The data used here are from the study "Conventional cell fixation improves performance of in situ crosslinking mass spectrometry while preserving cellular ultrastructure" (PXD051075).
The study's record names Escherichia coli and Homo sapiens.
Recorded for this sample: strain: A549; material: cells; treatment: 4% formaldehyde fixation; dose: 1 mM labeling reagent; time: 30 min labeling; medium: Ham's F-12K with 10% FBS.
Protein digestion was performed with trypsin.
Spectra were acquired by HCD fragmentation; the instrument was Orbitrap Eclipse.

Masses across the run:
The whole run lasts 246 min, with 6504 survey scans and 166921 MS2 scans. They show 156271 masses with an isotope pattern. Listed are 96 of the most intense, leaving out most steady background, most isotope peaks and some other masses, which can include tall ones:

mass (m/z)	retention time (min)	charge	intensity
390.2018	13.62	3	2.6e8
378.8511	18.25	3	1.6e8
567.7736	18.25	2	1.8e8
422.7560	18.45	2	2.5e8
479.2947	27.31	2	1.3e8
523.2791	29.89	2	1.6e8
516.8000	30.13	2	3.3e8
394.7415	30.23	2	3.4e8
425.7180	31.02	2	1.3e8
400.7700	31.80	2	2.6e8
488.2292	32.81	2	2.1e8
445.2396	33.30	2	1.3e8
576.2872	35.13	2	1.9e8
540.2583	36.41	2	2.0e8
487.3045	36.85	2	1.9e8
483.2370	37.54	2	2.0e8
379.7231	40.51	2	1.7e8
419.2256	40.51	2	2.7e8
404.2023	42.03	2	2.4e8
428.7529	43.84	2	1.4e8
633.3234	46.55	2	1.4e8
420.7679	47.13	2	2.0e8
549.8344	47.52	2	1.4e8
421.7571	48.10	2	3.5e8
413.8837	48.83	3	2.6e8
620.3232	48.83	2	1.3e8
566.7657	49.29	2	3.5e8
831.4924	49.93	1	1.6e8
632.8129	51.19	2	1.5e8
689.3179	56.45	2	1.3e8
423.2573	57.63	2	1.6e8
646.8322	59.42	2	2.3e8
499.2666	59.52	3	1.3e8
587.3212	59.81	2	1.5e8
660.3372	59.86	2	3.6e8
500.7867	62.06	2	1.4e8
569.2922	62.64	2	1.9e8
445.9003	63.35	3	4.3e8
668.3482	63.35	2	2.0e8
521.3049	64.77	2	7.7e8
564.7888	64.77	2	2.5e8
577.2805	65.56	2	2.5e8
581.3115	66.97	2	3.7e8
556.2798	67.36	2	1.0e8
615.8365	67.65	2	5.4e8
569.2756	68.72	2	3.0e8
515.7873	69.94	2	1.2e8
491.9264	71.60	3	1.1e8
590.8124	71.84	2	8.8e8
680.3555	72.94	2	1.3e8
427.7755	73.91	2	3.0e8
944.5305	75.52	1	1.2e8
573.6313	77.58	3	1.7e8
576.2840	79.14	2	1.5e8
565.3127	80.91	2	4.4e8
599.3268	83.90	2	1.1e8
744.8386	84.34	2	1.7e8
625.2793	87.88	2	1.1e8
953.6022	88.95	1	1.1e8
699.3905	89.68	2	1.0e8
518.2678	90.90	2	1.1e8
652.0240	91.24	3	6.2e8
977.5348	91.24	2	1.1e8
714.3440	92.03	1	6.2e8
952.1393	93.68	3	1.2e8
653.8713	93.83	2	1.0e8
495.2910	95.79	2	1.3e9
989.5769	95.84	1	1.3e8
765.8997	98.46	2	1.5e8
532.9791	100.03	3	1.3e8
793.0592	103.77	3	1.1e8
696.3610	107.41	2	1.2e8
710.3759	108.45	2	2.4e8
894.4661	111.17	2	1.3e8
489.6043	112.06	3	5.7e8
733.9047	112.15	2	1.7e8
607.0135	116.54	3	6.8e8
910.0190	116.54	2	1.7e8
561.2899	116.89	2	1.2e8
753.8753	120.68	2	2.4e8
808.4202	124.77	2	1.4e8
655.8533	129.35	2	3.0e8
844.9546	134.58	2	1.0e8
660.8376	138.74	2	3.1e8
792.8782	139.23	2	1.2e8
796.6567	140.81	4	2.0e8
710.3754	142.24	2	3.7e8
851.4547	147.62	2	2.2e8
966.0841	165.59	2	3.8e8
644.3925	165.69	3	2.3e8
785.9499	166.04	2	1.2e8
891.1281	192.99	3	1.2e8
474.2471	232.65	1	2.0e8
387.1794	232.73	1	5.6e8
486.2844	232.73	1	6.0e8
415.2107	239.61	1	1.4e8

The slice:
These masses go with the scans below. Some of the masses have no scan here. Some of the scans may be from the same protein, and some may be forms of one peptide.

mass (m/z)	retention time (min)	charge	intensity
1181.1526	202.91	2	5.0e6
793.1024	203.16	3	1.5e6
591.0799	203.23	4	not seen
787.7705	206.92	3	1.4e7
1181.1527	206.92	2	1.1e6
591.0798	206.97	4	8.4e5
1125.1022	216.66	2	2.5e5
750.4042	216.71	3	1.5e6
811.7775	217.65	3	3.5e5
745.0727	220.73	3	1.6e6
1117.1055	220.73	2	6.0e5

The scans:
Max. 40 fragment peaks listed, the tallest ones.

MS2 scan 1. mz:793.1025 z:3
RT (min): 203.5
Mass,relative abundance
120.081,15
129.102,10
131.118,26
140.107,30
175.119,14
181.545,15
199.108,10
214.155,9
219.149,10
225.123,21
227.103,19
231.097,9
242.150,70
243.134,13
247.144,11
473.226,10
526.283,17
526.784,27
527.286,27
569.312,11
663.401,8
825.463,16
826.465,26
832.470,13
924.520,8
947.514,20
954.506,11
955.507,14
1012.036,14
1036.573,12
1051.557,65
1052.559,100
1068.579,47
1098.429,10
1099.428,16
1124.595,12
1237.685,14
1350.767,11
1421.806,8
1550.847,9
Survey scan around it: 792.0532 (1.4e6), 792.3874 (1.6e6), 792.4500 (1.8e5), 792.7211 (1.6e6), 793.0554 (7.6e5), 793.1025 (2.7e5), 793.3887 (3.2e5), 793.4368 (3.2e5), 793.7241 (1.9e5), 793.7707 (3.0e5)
Explained peaks: y4 (569.312) | y7 (924.520) | y8^2 (527.286) | y9 (1237.685) | y10 (1350.767) | y11 (1421.806) | y12 (1550.847) | y13^2 (832.470) | y15^2 (947.514) | y16^2 (1012.036) | y17^2 (1068.579) | b2 (242.150) | y1-18 (129.102) | y17-64^2 (1036.573) | b2-17 (225.123) | a2 (214.155) | int LETE (473.226) | Imm-F (120.081)
Ranking:
1) LQLETEIEALK(prop)EELLFM(ox)KK: probable, 90%
Protein: Keratin, type I cytoskeletal 18 (KRT18, P05783) (or a close relative)

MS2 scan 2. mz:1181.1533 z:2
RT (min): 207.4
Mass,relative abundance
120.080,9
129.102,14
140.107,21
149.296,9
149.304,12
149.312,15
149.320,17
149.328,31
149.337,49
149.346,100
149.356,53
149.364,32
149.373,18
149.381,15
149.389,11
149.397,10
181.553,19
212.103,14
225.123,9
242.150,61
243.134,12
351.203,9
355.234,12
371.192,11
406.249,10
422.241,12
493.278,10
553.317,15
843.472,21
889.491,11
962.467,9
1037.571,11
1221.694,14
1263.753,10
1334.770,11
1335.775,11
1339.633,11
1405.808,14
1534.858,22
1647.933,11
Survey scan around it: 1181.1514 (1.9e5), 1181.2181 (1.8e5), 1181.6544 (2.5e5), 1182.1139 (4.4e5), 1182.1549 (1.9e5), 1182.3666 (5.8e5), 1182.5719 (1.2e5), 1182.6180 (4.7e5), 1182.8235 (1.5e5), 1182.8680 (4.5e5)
Compared with scan 1, this peptide measures about 15.99 Da lighter. The peaks in common include scan 1's b2. Shifted by that mass: scan 1's y4 to 553.317, y9 to 1221.694, y10 to 1334.770, y11 to 1405.808, y12 to 1534.858.
Explained peaks: y3 (406.249) | y4 (553.317) | y8 (1037.571) | y9 (1221.694) | y10 (1334.770) | y11 (1405.808) | y12 (1534.858) | y13 (1647.933) | b2 (242.150) | b3 (355.234) | y1-18 (129.102) | b2-17 (225.123) | int QLE (371.192) | Imm-F (120.080) | y10 13C (1335.775)
Ranking:
1) LQLETEIEALK(prop)EELLFMKK: probable, 90%
Protein: Keratin, type I cytoskeletal 18 (KRT18, P05783) (or a close relative)

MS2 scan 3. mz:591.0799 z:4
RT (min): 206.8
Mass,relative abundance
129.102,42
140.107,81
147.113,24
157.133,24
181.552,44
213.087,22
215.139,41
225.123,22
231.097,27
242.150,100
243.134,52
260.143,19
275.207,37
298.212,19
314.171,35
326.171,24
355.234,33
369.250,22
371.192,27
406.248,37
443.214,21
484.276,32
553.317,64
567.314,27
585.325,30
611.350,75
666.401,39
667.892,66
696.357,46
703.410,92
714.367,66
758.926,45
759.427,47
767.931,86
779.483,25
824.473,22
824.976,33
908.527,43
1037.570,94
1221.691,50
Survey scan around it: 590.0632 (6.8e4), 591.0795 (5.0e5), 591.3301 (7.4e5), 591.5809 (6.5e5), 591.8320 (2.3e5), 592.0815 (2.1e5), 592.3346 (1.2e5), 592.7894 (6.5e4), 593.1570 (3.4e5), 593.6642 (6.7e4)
Same neutral mass as scan 2, in a different charge state. Recurring here: that scan's b2, b3, y3, y4, y8 and y9.
Explained peaks: y1 (147.113) | y2 (275.207) | y3 (406.248) | y4 (553.317) | y5 (666.401) | y6 (779.483) | y7 (908.527) | y8 (1037.570) | y9 (1221.691) | y9^2 (611.350) | y10^2 (667.892) | y11^2 (703.410) | y12^2 (767.931) | y13^2 (824.473) | b2 (242.150) | b3 (355.234) | b4 (484.276) | b5 (585.325) | b6 (714.367) | y1-18 (129.102) | y12-18^2 (758.926) | b2-17 (225.123) | b5-18 (567.314) | b6-18 (696.357) | int ET-18 (213.087) | int LE-28 (215.139) | int ET (231.097) | int LE (243.134) | int MK (260.143) | int LK(prop) (298.212) | int K(prop)E (314.171) | int ALK(prop) (369.250) | int QLE (371.192) | int K(prop)EE (443.214) | y12-18^2 13C (759.427) | y13^2 13C (824.976)
Ranking:
1) LQLETEIEALK(prop)EELLFMKK: probable, 90%
Protein: Keratin, type I cytoskeletal 18 (KRT18, P05783) (or a close relative)

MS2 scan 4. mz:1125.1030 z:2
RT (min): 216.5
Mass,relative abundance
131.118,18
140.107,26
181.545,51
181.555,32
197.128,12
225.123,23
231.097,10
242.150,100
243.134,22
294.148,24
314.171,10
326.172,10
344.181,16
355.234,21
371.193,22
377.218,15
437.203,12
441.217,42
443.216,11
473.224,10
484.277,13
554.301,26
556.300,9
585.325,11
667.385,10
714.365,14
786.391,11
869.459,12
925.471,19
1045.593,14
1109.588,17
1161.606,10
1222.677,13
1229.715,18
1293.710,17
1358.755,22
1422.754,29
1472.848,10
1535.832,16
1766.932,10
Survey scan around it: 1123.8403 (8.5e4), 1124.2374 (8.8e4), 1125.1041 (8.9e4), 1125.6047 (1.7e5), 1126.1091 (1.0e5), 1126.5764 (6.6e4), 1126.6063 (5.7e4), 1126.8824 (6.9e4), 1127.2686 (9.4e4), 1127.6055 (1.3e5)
Compared with scan 1, this peptide measures about 128.09 Da lighter. Recurring here: scan 1's b2. Shifted by that mass: scan 1's y4 to 441.217 (y3 here), y9 to 1109.588 (y8 here), y10 to 1222.677 (y9 here), y11 to 1293.710 (y10 here), y12 to 1422.754 (y11 here).
Explained peaks: y2 (294.148) | y3 (441.217) | y4 (554.301) | y5 (667.385) | y7 (925.471) | y8 (1109.588) | y9 (1222.677) | y10 (1293.710) | y11 (1422.754) | y12 (1535.832) | b2 (242.150) | b3 (355.234) | b4 (484.277) | b5 (585.325) | b6 (714.365) | y3-64 (377.218) | y8-64 (1045.593) | y10-64 (1229.715) | y11-64 (1358.755) | b2-17 (225.123) | int ET (231.097) | int LE (243.134) | int K(prop)E (314.171) | int LET-18 (326.172) | int LET (344.181) | int QLE (371.193) | int K(prop)EE (443.216) | int LETE (473.224) | int LK(prop)EE (556.300)
Ranking:
1) LQLETEIEALK(prop)EELLFM(ox)K: probable, 90%
Protein: Keratin, type I cytoskeletal 18 (KRT18, P05783) (or a close relative)

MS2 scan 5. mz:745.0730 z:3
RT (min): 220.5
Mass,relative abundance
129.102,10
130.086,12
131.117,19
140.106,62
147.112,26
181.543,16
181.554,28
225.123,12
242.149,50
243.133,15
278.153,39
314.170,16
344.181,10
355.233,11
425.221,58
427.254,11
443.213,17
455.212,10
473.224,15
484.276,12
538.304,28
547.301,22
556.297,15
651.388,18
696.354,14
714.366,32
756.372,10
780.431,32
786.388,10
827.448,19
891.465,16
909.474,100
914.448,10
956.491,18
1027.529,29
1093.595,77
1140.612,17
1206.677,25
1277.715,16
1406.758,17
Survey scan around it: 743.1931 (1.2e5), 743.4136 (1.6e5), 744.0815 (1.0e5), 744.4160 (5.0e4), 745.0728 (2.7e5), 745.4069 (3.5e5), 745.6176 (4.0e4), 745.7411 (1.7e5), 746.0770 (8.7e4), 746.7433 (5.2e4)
Relative to scan 4, this peptide measures about 15.99 Da lighter. The peaks in common include that scan's b2, b3, b4 and b6. Shifted by that mass: that scan's y2 to 278.153, y3 to 425.221, y4 to 538.304, y5 to 651.388, y7 to 909.474.
Explained peaks: y1 (147.112) | y2 (278.153) | y3 (425.221) | y4 (538.304) | y5 (651.388) | y6 (780.431) | y7 (909.474) | y8 (1093.595) | y8^2 (547.301) | y9 (1206.677) | y10 (1277.715) | y11 (1406.758) | b2 (242.149) | b3 (355.233) | b4 (484.276) | b6 (714.366) | b7 (827.448) | b8 (956.491) | b9 (1027.529) | b10 (1140.612) | y1-18 (129.102) | y1-17 (130.086) | y7-18 (891.465) | b2-17 (225.123) | b6-18 (696.354) | int LE (243.133) | int K(prop)E (314.170) | int LET (344.181) | int LK(prop)E (427.254) | int K(prop)EE (443.213) | int LETE (473.224) | int LK(prop)EE (556.297)
Ranking:
1) LQLETEIEALK(prop)EELLFMK: probable, 90%
Protein: Keratin, type I cytoskeletal 18 (KRT18, P05783) (or a close relative)

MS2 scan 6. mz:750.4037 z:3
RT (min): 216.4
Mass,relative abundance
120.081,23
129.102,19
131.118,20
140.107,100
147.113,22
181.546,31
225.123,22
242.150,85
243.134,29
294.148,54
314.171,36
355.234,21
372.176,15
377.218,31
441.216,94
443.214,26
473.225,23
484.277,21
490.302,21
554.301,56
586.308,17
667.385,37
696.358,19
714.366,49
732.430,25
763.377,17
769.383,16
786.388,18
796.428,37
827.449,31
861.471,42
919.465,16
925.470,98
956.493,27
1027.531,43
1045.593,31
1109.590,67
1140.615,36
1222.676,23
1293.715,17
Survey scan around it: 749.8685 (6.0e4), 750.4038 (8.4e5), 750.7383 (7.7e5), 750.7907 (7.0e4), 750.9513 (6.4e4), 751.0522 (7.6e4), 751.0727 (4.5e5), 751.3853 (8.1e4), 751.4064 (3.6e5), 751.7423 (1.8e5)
Same neutral mass as scan 4, at another charge and at about the same time. Shared peaks include scan 4's y2, y3, y4, y5, y7, y8, y9 and y10.
Explained peaks: y1 (147.113) | y2 (294.148) | y3 (441.216) | y4 (554.301) | y5 (667.385) | y6 (796.428) | y7 (925.470) | y8 (1109.590) | y9 (1222.676) | y10 (1293.715) | b2 (242.150) | b3 (355.234) | b4 (484.277) | b6 (714.366) | b7 (827.449) | b8 (956.493) | b9 (1027.531) | b10 (1140.615) | y1-18 (129.102) | y3-64 (377.218) | y4-64 (490.302) | y6-64 (732.430) | y7-64 (861.471) | y8-64 (1045.593) | b2-17 (225.123) | b6-18 (696.358) | int LE (243.134) | int K(prop)E (314.171) | int EIE (372.176) | int K(prop)EE (443.214) | int LETE (473.225) | Imm-F (120.081)
Ranking:
1) LQLETEIEALK(prop)EELLFM(ox)K: probable, 90%
Protein: Keratin, type I cytoskeletal 18 (KRT18, P05783) (or a close relative)

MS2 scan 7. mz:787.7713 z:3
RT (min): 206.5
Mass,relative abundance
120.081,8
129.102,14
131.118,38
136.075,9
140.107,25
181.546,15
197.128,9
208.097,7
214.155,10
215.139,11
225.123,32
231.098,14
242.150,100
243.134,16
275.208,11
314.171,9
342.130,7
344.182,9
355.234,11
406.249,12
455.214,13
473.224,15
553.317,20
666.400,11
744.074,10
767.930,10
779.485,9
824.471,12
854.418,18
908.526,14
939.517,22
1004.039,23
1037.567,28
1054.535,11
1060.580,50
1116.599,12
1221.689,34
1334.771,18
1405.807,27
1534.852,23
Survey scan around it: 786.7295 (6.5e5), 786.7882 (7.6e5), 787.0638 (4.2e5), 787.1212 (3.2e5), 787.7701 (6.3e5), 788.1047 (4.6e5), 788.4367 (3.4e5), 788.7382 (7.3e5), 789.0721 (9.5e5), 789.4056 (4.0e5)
Same neutral mass as scan 2, in a different charge state. Shared peaks include that scan's b3, y3, y4, y8, y9, y10, y11 and y12.
Explained peaks: y2 (275.208) | y3 (406.249) | y4 (553.317) | y5 (666.400) | y6 (779.485) | y7 (908.526) | y8 (1037.567) | y9 (1221.689) | y10 (1334.771) | y11 (1405.807) | y12 (1534.852) | y12^2 (767.930) | y13^2 (824.471) | y15^2 (939.517) | y16^2 (1004.039) | y17^2 (1060.580) | b2 (242.150) | b3 (355.234) | y1-18 (129.102) | b2-17 (225.123) | a2 (214.155) | int LE-28 (215.139) | int ET (231.098) | int LE (243.134) | int K(prop)E (314.171) | int LET (344.182) | int LETE (473.224) | Imm-F (120.081)
Ranking:
1) LQLETEIEALK(prop)EELLFMKK: probable, 90%
Protein: Keratin, type I cytoskeletal 18 (KRT18, P05783) (or a close relative)

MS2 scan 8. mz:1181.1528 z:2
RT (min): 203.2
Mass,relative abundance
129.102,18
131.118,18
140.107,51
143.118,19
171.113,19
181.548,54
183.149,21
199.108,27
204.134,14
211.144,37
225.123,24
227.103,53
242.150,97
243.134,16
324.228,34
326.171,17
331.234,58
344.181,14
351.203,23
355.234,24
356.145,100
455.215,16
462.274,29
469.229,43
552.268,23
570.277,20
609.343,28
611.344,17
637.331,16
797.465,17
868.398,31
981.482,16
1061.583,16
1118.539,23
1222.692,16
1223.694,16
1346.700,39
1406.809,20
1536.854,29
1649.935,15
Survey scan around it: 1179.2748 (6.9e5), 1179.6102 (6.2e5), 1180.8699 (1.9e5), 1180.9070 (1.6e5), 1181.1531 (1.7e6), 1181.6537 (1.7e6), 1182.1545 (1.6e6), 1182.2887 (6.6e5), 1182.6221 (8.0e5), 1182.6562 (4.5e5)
Explained peaks: y2 (331.234) | y3 (462.274) | y4 (609.343) | y9^2 (611.344) | b2 (242.150) | b3 (355.234) | b2-17 (225.123) | int LET-18 (326.171) | int LET (344.181)
Ranking:
1) LQLETEIEALKEELLFMKK(prop): unlikely, 35%
2) LQLETEIEALKEELLFMK(prop)K: unlikely, 5%
3) anything else: possible, 60%
Too few site-determining ions to place the modification firmly.
Protein: Keratin, type I cytoskeletal 18 (KRT18, P05783) (or a close relative), if the peptide is right

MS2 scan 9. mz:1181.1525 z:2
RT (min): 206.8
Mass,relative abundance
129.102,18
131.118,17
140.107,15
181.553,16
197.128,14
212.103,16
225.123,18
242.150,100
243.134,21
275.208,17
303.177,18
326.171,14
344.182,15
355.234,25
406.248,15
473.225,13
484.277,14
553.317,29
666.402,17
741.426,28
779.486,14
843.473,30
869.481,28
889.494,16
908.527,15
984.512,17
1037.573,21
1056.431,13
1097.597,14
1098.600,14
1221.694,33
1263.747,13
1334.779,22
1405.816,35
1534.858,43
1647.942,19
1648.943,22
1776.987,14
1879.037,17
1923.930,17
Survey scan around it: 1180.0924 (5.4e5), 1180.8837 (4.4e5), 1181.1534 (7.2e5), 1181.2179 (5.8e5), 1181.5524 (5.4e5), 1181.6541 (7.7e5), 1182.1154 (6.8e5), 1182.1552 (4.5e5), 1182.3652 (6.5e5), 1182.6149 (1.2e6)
Same neutral mass as scan 3, in a different charge state and at about the same time. The peaks in common include scan 3's y2, y3, y4, y5, y6, y7, y8 and y9.
Explained peaks: y2 (275.208) | y3 (406.248) | y4 (553.317) | y5 (666.402) | y6 (779.486) | y7 (908.527) | y8 (1037.573) | y9 (1221.694) | y10 (1334.779) | y11 (1405.816) | y12 (1534.858) | y13 (1647.942) | y14 (1776.987) | b2 (242.150) | b3 (355.234) | b4 (484.277) | y1-18 (129.102) | b2-17 (225.123) | int LE (243.134) | int LET-18 (326.171) | int LET (344.182) | int LETE (473.225) | y13 13C (1648.943)
Ranking:
1) LQLETEIEALK(prop)EELLFMKK: probable, 90%
Protein: Keratin, type I cytoskeletal 18 (KRT18, P05783) (or a close relative)

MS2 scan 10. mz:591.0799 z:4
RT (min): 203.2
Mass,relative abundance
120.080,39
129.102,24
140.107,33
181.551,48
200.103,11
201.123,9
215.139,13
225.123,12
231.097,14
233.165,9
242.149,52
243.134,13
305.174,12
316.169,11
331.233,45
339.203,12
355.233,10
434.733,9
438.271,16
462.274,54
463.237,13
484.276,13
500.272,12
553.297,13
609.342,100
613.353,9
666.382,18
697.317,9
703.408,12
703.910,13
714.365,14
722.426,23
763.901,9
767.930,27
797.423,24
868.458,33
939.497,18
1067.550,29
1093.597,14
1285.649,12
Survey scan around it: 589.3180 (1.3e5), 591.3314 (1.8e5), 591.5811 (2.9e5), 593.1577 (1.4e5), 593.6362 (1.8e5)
Same precursor as scan 3, but 4 min earlier. A modification may sit on another residue here, which would move the fragments between the two sites. Shared peaks include scan 3's b2, b3, b4, b6, y11^2 and y12^2.
Explained peaks: y2 (331.233) | y3 (462.274) | y4 (609.342) | y4^2 (305.174) | y5 (722.426) | y8 (1093.597) | y11^2 (703.408) | y12^2 (767.930) | b2 (242.149) | b3 (355.233) | b4 (484.276) | b6 (714.365) | b13^2 (763.901) | y1-18 (129.102) | b2-17 (225.123) | int LE-28 (215.139) | int ET (231.097) | int LE (243.134) | int MK(prop) (316.169) | int FMK(prop) (463.237) | int LKEE (500.272) | Imm-F (120.080) | y11^2 13C (703.910)
Ranking:
1) LQLETEIEALKEELLFMK(prop)K: probable, 90%
Protein: Keratin, type I cytoskeletal 18 (KRT18, P05783) (or a close relative)

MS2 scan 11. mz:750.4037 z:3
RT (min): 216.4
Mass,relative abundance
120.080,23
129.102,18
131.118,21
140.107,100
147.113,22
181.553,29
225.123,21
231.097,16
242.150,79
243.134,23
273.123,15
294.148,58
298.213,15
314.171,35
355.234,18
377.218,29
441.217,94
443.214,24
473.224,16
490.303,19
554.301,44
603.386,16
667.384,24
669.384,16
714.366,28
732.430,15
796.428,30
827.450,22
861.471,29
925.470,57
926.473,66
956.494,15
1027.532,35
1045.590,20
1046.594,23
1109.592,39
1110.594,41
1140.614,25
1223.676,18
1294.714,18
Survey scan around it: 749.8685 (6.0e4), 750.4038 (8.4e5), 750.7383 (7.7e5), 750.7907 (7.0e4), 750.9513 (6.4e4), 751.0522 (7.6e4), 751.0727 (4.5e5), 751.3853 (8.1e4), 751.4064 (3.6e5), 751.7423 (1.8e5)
The same precursor as scan 6 and at about the same time. The peaks in common include scan 6's y1, y2, y3, y4, y5, y6, y7 and y8.
Explained peaks: y1 (147.113) | y2 (294.148) | y3 (441.217) | y4 (554.301) | y5 (667.384) | y6 (796.428) | y7 (925.470) | y8 (1109.592) | b2 (242.150) | b3 (355.234) | b6 (714.366) | b7 (827.450) | b8 (956.494) | b9 (1027.532) | b10 (1140.614) | y1-18 (129.102) | y3-64 (377.218) | y4-64 (490.303) | y5-64 (603.386) | y6-64 (732.430) | y7-64 (861.471) | y8-64 (1045.590) | b2-17 (225.123) | int ET (231.097) | int LE (243.134) | int LK(prop) (298.213) | int K(prop)E (314.171) | int K(prop)EE (443.214) | int LETE (473.224) | Imm-F (120.080) | y7 13C (926.473) | y8-64 13C (1046.594) | y8 13C (1110.594)
Ranking:
1) LQLETEIEALK(prop)EELLFM(ox)K: probable, 90%
Protein: Keratin, type I cytoskeletal 18 (KRT18, P05783) (or a close relative)

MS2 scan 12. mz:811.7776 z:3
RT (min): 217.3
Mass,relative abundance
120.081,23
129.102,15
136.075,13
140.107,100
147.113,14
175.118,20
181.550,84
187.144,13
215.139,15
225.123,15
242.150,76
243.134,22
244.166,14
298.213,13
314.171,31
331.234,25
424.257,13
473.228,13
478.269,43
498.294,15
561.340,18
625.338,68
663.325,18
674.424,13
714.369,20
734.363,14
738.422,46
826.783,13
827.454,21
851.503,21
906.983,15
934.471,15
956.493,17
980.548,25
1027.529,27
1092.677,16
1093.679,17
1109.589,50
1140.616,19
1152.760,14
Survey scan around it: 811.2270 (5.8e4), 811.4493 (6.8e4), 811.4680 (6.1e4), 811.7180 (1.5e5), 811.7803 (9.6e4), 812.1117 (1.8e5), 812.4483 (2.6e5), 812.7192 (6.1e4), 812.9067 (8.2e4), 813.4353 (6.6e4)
Compared with scan 1, the neutral mass is about 56.03 Da heavier. Shared peaks include that scan's b2. Moved by the same mass: scan 1's y4 to 625.338, y7 to 980.548.
Explained peaks: y1 (147.113) | y2 (331.234) | y3 (478.269) | y4 (625.338) | y5 (738.422) | y6 (851.503) | y7 (980.548) | y8 (1109.589) | b2 (242.150) | b6 (714.369) | b7 (827.454) | b8 (956.493) | b9 (1027.529) | b10 (1140.616) | y1-18 (129.102) | y4-64 (561.340) | y5-64 (674.424) | b2-17 (225.123) | int LE-28 (215.139) | int LE (243.134) | int LK(prop) (298.213) | int K(prop)E (314.171) | int LETE (473.228) | int EALK(prop) (498.294) | Imm-F (120.081)
Ranking:
1) LQLETEIEALK(prop)EELLFM(ox)K(prop)K: probable, 90%
Protein: Keratin, type I cytoskeletal 18 (KRT18, P05783) (or a close relative)

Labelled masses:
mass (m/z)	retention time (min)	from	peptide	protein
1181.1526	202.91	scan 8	LQLETEIEALKEELLFMKK(prop) (only a guess)	KRT18 (or a close relative), if the peptide is right
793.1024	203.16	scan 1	LQLETEIEALK(prop)EELLFM(ox)KK	KRT18 (or a close relative)
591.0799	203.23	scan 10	LQLETEIEALKEELLFMK(prop)K	KRT18 (or a close relative)
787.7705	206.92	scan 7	LQLETEIEALK(prop)EELLFMKK	KRT18 (or a close relative)
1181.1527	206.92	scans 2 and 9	LQLETEIEALK(prop)EELLFMKK	KRT18 (or a close relative)
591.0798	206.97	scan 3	LQLETEIEALK(prop)EELLFMKK	KRT18 (or a close relative)
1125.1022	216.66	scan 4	LQLETEIEALK(prop)EELLFM(ox)K	KRT18 (or a close relative)
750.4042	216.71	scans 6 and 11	LQLETEIEALK(prop)EELLFM(ox)K	KRT18 (or a close relative)
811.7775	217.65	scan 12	LQLETEIEALK(prop)EELLFM(ox)K(prop)K	KRT18 (or a close relative)
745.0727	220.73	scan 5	LQLETEIEALK(prop)EELLFMK	KRT18 (or a close relative)
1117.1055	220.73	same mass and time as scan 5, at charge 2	LQLETEIEALK(prop)EELLFMK	KRT18 (or a close relative)

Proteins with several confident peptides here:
- Scans 1, 2, 3, 4, 5, 6, 7, 9, 10, 11 and 12: 2 peptides of Keratin, type I cytoskeletal 18 (KRT18, P05783). These scans cover residues 197-215 of its 430 residues. Scan 8 may belong here too.